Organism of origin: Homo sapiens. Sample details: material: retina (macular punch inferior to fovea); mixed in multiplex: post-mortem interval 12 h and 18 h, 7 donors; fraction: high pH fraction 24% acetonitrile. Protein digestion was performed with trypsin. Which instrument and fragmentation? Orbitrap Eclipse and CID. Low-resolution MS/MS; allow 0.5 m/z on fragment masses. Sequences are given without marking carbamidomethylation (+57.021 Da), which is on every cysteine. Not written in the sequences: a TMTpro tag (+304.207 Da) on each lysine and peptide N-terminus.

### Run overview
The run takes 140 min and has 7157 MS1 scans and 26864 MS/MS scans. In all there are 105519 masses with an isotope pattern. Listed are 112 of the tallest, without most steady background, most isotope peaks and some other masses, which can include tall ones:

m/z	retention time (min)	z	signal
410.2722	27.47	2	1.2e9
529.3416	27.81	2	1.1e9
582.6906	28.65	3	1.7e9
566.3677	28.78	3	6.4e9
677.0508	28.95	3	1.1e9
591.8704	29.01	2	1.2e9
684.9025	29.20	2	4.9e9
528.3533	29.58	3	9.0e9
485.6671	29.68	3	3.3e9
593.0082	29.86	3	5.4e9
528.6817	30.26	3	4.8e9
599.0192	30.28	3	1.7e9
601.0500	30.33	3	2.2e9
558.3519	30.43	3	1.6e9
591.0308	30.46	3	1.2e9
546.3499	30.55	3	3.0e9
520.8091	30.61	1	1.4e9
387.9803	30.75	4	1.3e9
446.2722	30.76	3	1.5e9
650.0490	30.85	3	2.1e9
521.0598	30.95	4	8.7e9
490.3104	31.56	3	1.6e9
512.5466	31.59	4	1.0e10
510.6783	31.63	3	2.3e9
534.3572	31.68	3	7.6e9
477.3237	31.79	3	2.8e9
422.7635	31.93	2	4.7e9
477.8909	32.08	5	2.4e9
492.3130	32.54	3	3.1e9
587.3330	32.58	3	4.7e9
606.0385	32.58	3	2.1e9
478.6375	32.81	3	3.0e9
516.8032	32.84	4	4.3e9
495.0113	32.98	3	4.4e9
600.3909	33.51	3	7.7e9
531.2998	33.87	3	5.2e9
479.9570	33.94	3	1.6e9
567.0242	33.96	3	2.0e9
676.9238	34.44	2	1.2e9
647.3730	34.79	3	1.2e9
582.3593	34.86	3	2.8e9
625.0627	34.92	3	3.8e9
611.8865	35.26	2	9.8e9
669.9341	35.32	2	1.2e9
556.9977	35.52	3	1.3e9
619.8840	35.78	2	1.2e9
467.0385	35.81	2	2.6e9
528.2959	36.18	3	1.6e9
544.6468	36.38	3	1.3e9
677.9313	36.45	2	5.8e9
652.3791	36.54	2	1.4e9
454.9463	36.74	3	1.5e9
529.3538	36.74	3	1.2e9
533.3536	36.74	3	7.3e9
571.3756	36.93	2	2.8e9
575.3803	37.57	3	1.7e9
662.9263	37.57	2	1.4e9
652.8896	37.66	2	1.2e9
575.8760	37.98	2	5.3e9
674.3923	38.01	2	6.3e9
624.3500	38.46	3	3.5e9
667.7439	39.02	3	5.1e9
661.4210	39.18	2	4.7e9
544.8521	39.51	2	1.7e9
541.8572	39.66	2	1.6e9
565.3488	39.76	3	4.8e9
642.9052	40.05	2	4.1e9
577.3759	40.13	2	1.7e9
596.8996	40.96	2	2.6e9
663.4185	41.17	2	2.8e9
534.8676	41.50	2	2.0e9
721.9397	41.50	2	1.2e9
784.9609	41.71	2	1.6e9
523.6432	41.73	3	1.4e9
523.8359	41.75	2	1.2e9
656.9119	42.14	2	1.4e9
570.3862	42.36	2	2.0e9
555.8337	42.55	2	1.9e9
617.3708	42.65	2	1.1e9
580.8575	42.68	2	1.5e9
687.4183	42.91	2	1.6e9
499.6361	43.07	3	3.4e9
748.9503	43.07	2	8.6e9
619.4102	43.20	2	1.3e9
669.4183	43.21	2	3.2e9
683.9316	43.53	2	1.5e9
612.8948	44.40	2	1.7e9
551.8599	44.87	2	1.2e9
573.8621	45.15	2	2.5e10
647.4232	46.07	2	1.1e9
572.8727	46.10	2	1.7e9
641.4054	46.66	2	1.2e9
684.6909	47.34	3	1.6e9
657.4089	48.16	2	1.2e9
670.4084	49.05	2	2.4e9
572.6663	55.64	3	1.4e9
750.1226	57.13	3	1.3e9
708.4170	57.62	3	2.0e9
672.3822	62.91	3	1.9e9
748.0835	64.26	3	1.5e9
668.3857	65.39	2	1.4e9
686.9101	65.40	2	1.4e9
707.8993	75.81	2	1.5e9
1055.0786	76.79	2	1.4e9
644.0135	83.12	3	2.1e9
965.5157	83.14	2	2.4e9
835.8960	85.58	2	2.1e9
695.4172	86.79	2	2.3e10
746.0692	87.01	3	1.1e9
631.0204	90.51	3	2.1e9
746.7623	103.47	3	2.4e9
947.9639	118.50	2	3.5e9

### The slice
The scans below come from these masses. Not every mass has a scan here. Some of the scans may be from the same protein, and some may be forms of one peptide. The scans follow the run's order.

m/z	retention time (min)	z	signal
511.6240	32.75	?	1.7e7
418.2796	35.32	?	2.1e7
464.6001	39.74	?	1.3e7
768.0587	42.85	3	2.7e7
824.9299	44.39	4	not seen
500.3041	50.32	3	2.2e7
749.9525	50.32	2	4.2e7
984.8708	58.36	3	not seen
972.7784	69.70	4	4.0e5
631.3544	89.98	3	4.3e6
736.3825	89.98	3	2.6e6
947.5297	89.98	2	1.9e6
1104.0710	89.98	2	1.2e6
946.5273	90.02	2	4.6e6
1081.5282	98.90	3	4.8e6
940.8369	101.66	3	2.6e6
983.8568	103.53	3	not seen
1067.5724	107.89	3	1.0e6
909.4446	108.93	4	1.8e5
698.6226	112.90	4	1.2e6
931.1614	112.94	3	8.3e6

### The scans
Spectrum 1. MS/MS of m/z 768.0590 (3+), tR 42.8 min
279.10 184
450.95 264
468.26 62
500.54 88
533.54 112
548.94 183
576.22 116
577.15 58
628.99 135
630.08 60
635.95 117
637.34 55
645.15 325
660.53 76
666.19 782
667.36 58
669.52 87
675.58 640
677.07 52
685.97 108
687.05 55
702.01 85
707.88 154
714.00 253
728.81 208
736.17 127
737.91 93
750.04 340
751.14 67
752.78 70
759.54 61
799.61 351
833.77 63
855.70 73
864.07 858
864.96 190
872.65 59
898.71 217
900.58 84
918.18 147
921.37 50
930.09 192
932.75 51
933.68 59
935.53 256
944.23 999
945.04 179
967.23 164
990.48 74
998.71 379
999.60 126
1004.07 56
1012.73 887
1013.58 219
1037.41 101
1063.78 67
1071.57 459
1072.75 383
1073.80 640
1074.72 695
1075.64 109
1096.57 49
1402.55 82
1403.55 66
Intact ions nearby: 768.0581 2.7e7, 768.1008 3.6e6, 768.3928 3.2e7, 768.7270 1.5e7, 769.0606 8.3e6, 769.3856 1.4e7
Hits:
- YKPVCNQVECHPY	confident, 99%
Protein: Aldo-keto reductase family 1 member C1 (AKR1C1, Q04828) (or a close relative)
Annotated peaks: 944.23 b10^2, 1012.73 b11^2, 864.07 b9^2, 675.58 b11^3, 799.61 b8^2, 750.04 b7^2, 450.95 b2^2, 279.10 y2, 548.94 b4^2, 707.88 b12^3, 918.18 y12^2, 628.99 b5^2, 576.22 y4, 685.97 b6^2, 702.01 y11^2, 900.58 b2, 1402.55 y11, 1403.55 y11+i, 468.26 b1, 872.65 a2, 577.15 y4+i, 677.07 b6-H2O^2, 1096.57 b4

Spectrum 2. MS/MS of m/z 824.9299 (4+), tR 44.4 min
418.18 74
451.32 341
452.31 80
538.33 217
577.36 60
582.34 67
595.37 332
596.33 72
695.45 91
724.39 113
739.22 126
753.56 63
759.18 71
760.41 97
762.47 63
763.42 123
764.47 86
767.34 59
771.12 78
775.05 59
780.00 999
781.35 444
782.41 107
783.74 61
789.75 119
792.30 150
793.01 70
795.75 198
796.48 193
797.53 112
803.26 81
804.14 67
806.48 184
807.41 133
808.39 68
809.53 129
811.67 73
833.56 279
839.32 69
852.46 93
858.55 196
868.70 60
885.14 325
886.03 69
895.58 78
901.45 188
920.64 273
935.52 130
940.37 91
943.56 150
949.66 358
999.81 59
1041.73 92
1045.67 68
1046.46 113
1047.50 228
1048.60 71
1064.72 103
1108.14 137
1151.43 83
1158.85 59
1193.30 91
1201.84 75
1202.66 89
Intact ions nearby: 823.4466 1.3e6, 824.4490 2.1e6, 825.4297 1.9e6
Hits:
- ACTSQGCGKPITEESSTLGEGSK	confident, 99%
Protein: Neural cell adhesion molecule L1-like protein (CHL1, O00533)
Annotated peaks: 780.00 b9^2, 781.35 y5, 451.32 y1, 595.37 y3, 885.14 b11^2, 538.33 y2, 1108.14 b15^2, 935.52 b12^2, 763.42 y5-H2O, 724.39 y4 or b4, 782.41 y5+i, 1064.72 b14^2, 852.46 b5, 1193.30 b17-H2O^2, 1151.43 b16^2 or y9-H2O, 452.31 y1+i, 596.33 y3+i, 577.36 y3-H2O

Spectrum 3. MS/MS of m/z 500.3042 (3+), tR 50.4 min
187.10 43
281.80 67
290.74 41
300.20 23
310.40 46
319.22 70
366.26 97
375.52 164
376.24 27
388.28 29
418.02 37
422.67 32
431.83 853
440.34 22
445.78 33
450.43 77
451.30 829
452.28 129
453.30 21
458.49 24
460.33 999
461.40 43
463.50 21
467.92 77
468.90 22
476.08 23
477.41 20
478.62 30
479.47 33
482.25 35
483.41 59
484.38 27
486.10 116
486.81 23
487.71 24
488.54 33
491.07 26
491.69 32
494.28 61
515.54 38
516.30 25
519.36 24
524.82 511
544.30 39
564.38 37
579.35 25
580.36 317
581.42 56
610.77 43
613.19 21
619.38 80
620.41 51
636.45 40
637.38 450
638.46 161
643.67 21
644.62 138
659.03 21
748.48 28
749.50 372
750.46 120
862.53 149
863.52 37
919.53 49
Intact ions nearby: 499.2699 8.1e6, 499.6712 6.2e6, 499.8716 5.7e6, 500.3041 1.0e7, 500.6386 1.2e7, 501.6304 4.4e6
Hits:
- TITELGEK	confident, 99%
Protein: Dihydrolipoyllysine-residue succinyltransferase component of 2-oxoglutarate dehydrogenase complex, mitochondrial (DLST, P36957)
Annotated peaks: 460.33 b6^2, 431.83 b5^2, 451.30 y1, 524.82 b7^2, 637.38 y3, 749.50 b4, 580.36 y2, 375.52 b4^2 or y4^2, 638.46 y3+i, 862.53 b5, 452.28 y1+i, 366.26 b4-H2O^2, 619.38 y3-H2O, 581.42 y2+i, 919.53 b6, 863.52 b5+i, 519.36 b2, 440.34 y5^2

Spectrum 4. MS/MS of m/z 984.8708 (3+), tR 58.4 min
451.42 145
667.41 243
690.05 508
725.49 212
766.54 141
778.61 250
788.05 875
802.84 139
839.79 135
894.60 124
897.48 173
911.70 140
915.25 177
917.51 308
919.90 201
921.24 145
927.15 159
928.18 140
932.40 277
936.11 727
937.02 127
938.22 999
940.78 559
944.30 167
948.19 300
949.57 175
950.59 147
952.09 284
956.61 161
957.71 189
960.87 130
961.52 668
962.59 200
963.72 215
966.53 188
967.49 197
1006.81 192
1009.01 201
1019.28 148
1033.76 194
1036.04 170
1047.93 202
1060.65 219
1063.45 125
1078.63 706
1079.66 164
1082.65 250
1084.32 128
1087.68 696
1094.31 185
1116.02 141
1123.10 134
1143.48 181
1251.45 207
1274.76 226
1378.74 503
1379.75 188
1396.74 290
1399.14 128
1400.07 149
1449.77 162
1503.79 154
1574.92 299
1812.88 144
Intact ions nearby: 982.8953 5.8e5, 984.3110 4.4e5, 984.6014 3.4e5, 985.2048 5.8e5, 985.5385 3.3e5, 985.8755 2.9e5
Hits:
- TVTSGSIQPVTQAPQAGQMVDTK	probable, 90%
Protein: Rab11 family-interacting protein 5 (RAB11FIP5, Q9BXF6)
Annotated peaks: 938.22 y15^2, 788.05 b13^2, 936.11 b16^2, 1078.63 b8, 690.05 y10^2, 1378.74 y10, 1574.92 b13, 1082.65 y7, 667.41 y3, 1274.76 b10, 1060.65 b8-H2O, 725.49 y11^2, 1379.75 y10+i, 1094.31 b19^2, 897.48 y5, 1079.66 b8+i, 1449.77 y11, 927.15 b16-H2O^2, 1503.79 b12, 451.42 y1, 766.54 y4

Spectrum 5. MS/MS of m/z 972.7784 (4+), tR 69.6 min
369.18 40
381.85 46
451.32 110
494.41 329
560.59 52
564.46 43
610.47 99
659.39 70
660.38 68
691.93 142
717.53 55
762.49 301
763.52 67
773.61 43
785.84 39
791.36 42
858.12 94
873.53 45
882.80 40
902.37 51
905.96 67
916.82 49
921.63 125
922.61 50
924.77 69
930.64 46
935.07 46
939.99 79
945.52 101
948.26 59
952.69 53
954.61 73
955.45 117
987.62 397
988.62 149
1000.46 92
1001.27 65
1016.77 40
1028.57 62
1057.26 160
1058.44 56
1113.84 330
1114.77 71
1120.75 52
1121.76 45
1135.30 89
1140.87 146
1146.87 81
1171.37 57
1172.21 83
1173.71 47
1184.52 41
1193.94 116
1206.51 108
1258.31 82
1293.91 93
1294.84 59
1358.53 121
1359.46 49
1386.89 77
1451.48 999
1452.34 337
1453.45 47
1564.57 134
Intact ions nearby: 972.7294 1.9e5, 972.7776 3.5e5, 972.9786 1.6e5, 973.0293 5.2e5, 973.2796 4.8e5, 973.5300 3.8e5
Hits:
- KPQSAVYSTGSN[Deamidated]GILLCEAEGEPQPTIK	probable, 90%
Protein: Neural cell adhesion molecule L1-like protein (CHL1, O00533)
Annotated peaks: 1451.48 b22^2, 987.62 y6, 1113.84 b16^2, 494.41 y6^2, 762.49 y4, 1057.26 b15^2, 988.62 y6+i, 691.93 b7^2, 1358.53 b20^2, 1193.94 b17^2, 451.32 y1, 610.47 b6^2, 858.12 b11^2, 1293.91 b19^2, 1000.46 b14^2, 1258.31 b18^2, 1386.89 b21^2, 763.52 y4+i, 1120.75 b5, 1173.71 y8, 381.85 y4^2, 1121.76 b5+i, 873.53 y5-NH3, 564.46 y2

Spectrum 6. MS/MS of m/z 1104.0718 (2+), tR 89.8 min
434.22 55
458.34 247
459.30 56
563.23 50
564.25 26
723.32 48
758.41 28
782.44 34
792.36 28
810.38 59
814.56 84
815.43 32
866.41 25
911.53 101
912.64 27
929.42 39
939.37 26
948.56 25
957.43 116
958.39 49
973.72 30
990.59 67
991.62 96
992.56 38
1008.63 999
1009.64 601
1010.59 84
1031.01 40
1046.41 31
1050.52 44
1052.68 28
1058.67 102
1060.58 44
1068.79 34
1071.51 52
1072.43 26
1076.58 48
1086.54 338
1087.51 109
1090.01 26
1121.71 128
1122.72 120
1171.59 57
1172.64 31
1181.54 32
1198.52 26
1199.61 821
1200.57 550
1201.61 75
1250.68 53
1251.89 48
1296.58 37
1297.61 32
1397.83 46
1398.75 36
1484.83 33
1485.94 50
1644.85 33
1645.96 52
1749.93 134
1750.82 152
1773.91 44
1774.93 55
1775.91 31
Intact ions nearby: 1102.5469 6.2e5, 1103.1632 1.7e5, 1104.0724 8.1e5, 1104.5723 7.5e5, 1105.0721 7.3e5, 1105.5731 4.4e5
Hits:
- EECSFELPPGALDGLLR	confident, 99%
Protein: Rab11 family-interacting protein 5 (RAB11FIP5, Q9BXF6)
Annotated peaks: 1008.63 y10, 1199.61 b7, 1009.64 y10+i, 1200.57 b7+i, 1086.54 b6, 458.34 y4, 1750.82 b13+i, 1749.93 b13, 1121.71 y11, 957.43 b5, 1087.51 b6+i, 911.53 y9, 991.62 y10-NH3, 814.56 y8, 990.59 y10-H2O, 810.38 b4, 1171.59 a7, 459.30 y4+i, 1774.93 y16+i, 434.22 b1, 1250.68 y12, 563.23 b2, 958.39 b5+i, 723.32 b3, 1397.83 y13, 1773.91 y16, 929.42 a5, 992.56 y10-NH3+i, 1296.58 b8, 1398.75 y13+i, 782.44 a4, 1484.83 y14, 1644.85 y15, 1181.54 b7-H2O, 1297.61 b8+i, 815.43 y8+i, 792.36 b4-H2O, 912.64 y9+i, 939.37 b5-H2O

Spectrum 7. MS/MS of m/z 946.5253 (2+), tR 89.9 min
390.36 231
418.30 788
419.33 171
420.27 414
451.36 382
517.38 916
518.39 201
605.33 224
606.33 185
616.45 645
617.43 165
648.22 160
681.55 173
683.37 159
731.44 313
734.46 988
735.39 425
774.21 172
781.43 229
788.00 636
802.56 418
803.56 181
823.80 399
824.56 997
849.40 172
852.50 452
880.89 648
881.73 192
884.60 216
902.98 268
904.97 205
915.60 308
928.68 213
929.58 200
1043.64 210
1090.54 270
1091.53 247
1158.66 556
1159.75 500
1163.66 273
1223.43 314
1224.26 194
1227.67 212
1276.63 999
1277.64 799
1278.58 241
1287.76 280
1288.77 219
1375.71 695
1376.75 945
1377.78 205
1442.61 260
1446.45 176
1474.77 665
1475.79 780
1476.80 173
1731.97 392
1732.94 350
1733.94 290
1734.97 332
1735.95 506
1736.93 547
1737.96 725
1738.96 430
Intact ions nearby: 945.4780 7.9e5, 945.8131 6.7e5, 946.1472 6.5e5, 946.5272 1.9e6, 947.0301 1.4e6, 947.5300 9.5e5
Hits:
- LVVGELQDELMSVR	confident, 99%
Protein: EVI5-like protein (EVI5L, Q96CN4)
Annotated peaks: 1276.63 y11, 734.46 y6, 517.38 b2, 1277.64 y11+i, 418.30 b1, 1375.71 y12, 1474.77 y13, 616.45 b3, 1158.66 b8, 1159.75 b8+i, 735.39 y6+i, 802.56 b5, 915.60 b6, 1287.76 b9, 1090.54 y9, 390.36 a1, 605.33 y5, 1288.77 b9+i, 1043.64 b7, 518.39 b2+i, 803.56 b5+i, 849.40 y7, 419.33 b1+i, 617.43 b3+i

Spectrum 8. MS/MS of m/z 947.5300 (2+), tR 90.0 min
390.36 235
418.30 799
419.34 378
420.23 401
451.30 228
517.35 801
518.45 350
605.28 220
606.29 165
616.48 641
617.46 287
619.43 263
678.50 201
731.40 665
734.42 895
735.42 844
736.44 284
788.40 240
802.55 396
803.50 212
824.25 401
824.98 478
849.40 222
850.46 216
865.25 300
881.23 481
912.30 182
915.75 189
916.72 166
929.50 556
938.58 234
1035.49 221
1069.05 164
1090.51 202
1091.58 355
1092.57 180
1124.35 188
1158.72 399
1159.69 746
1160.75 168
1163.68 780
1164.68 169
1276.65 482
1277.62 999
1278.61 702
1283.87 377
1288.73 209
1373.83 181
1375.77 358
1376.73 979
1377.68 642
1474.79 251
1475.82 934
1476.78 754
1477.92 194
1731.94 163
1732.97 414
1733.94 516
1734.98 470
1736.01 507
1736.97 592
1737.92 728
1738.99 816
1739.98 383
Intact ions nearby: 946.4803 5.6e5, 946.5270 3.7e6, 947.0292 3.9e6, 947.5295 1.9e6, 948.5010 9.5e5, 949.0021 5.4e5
Hits:
- LVVGELQDELMSVR with an M+2 precursor	confident, 98%
Protein: EVI5-like protein (EVI5L, Q96CN4)
Annotated peaks: 734.42 y6, 517.35 b2, 418.30 b1, 616.48 b3, 1276.65 y11, 1158.72 b8, 802.55 b5, 1375.77 y12, 518.45 b2+i, 617.46 b3+i, 1474.79 y13, 390.36 a1, 849.40 y7, 605.28 y5, 803.50 b5+i, 1090.51 y9, 915.75 b6

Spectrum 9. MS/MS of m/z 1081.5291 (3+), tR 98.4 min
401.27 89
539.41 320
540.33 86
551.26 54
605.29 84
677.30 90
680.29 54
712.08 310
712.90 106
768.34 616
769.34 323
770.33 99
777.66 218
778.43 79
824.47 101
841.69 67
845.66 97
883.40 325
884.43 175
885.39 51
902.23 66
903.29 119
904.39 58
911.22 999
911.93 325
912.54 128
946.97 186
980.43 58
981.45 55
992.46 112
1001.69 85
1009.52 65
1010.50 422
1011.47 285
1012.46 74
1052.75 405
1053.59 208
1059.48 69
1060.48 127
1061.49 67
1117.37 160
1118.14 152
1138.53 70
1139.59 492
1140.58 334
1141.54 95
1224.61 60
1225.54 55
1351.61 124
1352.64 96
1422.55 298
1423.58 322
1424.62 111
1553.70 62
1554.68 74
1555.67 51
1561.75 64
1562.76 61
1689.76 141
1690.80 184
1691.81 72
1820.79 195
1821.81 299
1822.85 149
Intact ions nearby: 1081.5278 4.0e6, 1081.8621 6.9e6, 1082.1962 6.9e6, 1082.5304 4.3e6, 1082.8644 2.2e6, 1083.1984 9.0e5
Hits:
- YLGDASVEPDPLQMPTFPPDYGFPER	confident, 99%
Protein: NADH dehydrogenase [ubiquinone] 1 beta subcomplex subunit 7 (NDUFB7, P17568)
Annotated peaks: 911.22 b14^2, 768.34 y6, 1139.59 b8, 1010.50 b7, 1052.75 y18^2, 1140.58 b8+i, 883.40 y7, 769.34 y6+i, 1423.58 y12+i, 539.41 y9^2, 712.08 y12^2, 1422.55 y12, 1011.47 b7+i, 777.66 y13^2, 1820.79 b14, 1690.80 b13+i, 884.43 y7+i, 1117.37 y19^2, 1689.76 b13, 1060.48 y9-NH3, 1351.61 b10, 992.46 b7-H2O, 824.47 b5, 845.66 b13^2, 1352.64 b10+i, 401.27 y3, 605.29 y5, 1554.68 y13+i, 1059.48 y9-H2O, 841.69 y14^2, 1061.49 y9-NH3+i, 1561.75 b12, 1553.70 y13, 1562.76 b12+i, 1224.61 y10, 980.43 y8, 1225.54 y10+i

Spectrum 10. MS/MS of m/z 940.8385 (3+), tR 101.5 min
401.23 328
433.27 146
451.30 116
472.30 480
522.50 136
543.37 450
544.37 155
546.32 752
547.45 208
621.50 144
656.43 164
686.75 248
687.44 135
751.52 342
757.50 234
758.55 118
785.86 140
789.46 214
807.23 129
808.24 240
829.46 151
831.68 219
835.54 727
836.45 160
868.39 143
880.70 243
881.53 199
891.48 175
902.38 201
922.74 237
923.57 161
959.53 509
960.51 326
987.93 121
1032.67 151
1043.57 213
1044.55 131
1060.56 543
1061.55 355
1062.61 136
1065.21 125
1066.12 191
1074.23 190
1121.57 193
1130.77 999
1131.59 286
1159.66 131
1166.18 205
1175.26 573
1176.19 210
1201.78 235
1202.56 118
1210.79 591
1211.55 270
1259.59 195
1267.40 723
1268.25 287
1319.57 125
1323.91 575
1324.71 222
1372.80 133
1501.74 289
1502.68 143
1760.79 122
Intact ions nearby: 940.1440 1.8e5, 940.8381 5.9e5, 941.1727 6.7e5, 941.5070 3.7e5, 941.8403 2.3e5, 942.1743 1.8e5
Hits:
- GALPEGITSELECVTN[Deamidated]STLAAIIR	probable, 95%
Protein: Actin-binding protein WASF3 (WASF3, Q9UPY6)
Annotated peaks: 1130.77 b19-H2O^2 or b9, 546.32 b3, 1267.40 b22^2, 1210.79 b21^2, 1323.91 b23^2, 1175.26 b20^2, 1060.56 y10, 959.53 y9, 472.30 y4, 543.37 y5, 1061.55 y10+i, 751.52 b12^2, 401.23 y3, 960.51 y9+i, 1501.74 b12, 1201.78 b21-H2O^2, 757.50 y7, 831.68 b13^2, 1043.57 b8, 547.45 b3+i, 1166.18 b20-H2O^2, 1259.59 b10, 1074.23 b18-H2O^2, 656.43 y6, 544.37 y5+i, 829.46 b6, 1032.67 b17^2, 433.27 b2, 1502.68 b12+i, 1372.80 b11, 1159.66 y11, 1044.55 b8+i, 1319.57 y12, 1760.79 b14, 758.55 y7+i

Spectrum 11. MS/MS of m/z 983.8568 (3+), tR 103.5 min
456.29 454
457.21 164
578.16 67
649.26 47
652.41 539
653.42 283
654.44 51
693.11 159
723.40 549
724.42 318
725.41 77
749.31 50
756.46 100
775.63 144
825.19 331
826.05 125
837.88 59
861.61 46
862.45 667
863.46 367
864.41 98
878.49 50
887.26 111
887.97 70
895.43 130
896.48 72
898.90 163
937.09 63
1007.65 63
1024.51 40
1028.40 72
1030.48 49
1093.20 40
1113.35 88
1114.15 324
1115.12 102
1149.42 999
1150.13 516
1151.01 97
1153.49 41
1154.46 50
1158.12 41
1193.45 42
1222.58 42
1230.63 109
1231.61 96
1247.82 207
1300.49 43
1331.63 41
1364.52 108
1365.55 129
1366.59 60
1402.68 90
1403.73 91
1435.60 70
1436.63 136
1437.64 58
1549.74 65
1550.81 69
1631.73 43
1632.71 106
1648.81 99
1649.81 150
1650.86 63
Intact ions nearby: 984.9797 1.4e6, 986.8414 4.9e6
Hits: none found

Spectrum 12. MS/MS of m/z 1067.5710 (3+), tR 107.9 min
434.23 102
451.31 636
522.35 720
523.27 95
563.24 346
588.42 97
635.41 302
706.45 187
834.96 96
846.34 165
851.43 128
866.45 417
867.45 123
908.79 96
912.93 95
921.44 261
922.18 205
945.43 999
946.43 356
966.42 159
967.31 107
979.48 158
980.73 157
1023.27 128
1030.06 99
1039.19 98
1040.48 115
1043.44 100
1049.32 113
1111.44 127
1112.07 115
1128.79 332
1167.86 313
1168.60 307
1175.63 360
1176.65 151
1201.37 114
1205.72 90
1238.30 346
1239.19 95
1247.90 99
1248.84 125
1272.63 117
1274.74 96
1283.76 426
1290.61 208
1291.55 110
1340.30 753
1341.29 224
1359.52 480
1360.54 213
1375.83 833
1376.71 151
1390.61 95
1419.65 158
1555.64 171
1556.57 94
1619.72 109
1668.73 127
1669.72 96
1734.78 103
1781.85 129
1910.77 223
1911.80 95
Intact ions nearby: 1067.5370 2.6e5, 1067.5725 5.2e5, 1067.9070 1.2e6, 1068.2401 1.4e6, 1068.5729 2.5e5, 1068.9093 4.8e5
Hits:
- EEPWVDPN[Deamidated]SPVLLEDPVLCALAK	probable, 95%
Protein: Aldo-keto reductase family 1 member C1 (AKR1C1, Q04828) (or a close relative)
Annotated peaks: 945.43 b5, 1375.83 b22^2, 1340.30 b21^2, 522.35 y2, 451.31 y1, 1359.52 b9, 1283.76 b20^2, 866.45 y5, 1175.63 y8, 946.43 b5+i, 563.24 b2, 1128.79 y18^2, 1167.86 b18^2, 635.41 y3, 921.44 y14^2, 1910.77 b14, 1360.54 b9+i, 1290.61 y9, 706.45 y4, 1555.64 b11, 846.34 b4, 979.48 y6, 1419.65 y10, 1176.65 y8+i, 1781.85 b13, 1111.44 b17^2, 1668.73 b12, 867.45 y5+i, 1272.63 b8 or y9-H2O, 1291.55 y9+i, 434.23 b1, 588.42 y8^2, 1669.72 b12+i, 834.96 b12^2, 1274.74 b20-H2O^2, 912.93 y14-NH3^2 or y14-H2O^2, 1911.80 b14+i, 523.27 y2+i, 1556.57 b11+i

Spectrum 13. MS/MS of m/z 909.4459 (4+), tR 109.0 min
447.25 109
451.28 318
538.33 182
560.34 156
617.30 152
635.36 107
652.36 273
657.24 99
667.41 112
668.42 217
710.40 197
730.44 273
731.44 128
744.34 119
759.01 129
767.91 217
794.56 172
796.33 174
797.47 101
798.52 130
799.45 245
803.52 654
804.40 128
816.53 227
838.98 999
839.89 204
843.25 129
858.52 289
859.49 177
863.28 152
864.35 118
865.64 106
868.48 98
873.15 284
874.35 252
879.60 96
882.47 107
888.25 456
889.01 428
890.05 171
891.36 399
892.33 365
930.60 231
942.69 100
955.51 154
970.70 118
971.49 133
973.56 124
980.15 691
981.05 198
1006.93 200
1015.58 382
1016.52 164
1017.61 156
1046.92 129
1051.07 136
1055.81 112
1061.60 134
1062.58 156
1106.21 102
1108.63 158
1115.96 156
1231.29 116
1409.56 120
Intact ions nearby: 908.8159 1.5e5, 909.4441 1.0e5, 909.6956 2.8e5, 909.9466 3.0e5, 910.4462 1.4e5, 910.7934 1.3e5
Hits:
- AALGLQDSDDEDAAVDIDEQIESMFNSK	confident, 99%
Protein: Probable ATP-dependent RNA helicase DDX46 (DDX46, Q7L014)
Annotated peaks: 838.98 b14^2, 980.15 y14^2, 803.52 b13^2, 888.25 b15^2, 1015.58 y15^2, 451.28 y1, 858.52 b6, 873.15 y12^2, 730.44 b5, 652.36 y3, 799.45 y4, 930.60 y5 or y13^2, 816.53 y11^2, 538.33 y2, 859.49 b6+i, 1108.63 y17^2, 560.34 b3, 955.51 b7-H2O, 617.30 b4, 1051.07 y16^2 or b18-H2O^2, 731.44 b5+i, 973.56 b7, 447.25 b2, 635.36 y3-NH3, 879.60 b15-H2O^2

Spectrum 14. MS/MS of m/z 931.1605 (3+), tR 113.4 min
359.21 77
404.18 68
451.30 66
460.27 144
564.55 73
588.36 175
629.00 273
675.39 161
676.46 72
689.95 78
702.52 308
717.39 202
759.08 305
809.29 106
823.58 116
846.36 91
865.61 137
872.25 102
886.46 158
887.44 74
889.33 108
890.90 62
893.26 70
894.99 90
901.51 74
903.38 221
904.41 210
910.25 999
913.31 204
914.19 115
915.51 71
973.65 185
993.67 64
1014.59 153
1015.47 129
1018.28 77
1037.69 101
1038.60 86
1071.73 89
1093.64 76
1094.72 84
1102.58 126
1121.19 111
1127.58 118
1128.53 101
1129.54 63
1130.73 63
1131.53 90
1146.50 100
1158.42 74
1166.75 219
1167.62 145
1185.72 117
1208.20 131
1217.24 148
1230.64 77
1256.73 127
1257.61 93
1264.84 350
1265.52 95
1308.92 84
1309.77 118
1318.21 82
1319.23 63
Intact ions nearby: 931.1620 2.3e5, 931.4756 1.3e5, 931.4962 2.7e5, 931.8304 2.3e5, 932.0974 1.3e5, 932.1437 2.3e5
Hits:
- VLSAPELLEFLEDQGEEGATLAR	confident, 98%
Protein: 1-phosphatidylinositol 4,5-bisphosphate phosphodiesterase delta-3 (PLCD3, Q8N3E9)
Annotated peaks: 1264.84 b21-H2O^2, 702.52 b10^2, 759.08 b11^2, 903.38 y9, 1166.75 b19^2, 717.39 y7, 973.65 b15^2, 588.36 y6, 675.39 b4, 886.46 y9-NH3, 1014.59 b7, 1217.24 b20^2, 460.27 y4, 1208.20 b20-H2O^2, 1256.73 b9, 1102.58 b17^2, 1127.58 b8, 1185.72 y22-H2O^2, 823.58 b12^2, 889.33 y16^2, 1128.53 b8+i, 1146.50 y11, 1257.61 b9+i, 846.36 y8, 1131.53 b18^2, 1094.72 y20^2, 359.21 y3, 1093.64 b17-H2O^2, 887.44 y9-NH3+i, 901.51 b6, 676.46 b4+i, 404.18 b1, 451.30 b6^2

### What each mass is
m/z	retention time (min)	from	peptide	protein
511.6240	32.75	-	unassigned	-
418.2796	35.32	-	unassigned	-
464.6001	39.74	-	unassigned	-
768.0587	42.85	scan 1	YKPVCNQVECHPY	AKR1C1 (or a close relative)
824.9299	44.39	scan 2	ACTSQGCGKPITEESSTLGEGSK	CHL1
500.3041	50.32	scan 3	TITELGEK	DLST
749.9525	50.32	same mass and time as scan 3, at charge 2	TITELGEK	DLST
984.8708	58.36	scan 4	TVTSGSIQPVTQAPQAGQMVDTK	RAB11FIP5
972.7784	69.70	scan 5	KPQSAVYSTGSN[Deamidated]GILLCEAEGEPQPTIK	CHL1
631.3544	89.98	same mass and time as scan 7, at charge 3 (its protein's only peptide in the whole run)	LVVGELQDELMSVR	EVI5L (rests on one peptide)
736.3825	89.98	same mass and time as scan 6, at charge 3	EECSFELPPGALDGLLR	RAB11FIP5
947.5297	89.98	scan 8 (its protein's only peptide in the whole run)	LVVGELQDELMSVR with an M+2 precursor	EVI5L (rests on one peptide)
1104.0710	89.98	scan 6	EECSFELPPGALDGLLR	RAB11FIP5
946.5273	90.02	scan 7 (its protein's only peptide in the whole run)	LVVGELQDELMSVR	EVI5L (rests on one peptide)
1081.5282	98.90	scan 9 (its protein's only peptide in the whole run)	YLGDASVEPDPLQMPTFPPDYGFPER	NDUFB7 (rests on one peptide)
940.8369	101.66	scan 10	GALPEGITSELECVTN[Deamidated]STLAAIIR	WASF3
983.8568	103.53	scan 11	unassigned	-
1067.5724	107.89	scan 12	EEPWVDPN[Deamidated]SPVLLEDPVLCALAK	AKR1C1 (or a close relative)
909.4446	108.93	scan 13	AALGLQDSDDEDAAVDIDEQIESMFNSK	DDX46
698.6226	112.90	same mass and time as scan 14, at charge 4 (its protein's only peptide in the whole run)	VLSAPELLEFLEDQGEEGATLAR	PLCD3 (rests on one peptide)
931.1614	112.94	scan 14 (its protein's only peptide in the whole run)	VLSAPELLEFLEDQGEEGATLAR	PLCD3 (rests on one peptide)

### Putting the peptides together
- Scans 1 and 12: 2 peptides of Aldo-keto reductase family 1 member C1 (AKR1C1, Q04828). These scans cover residues 184-196 and 224-246 of its 323 residues. Each could also come from a close relative.
- Scans 2 and 5: 2 peptides of Neural cell adhesion molecule L1-like protein (CHL1, O00533). These scans cover residues 336-363 and 995-1017 of its 1208 residues.
- Scans 4 and 6: 2 peptides of Rab11 family-interacting protein 5 (RAB11FIP5, Q9BXF6). These scans cover residues 71-87 and 561-583 of its 653 residues.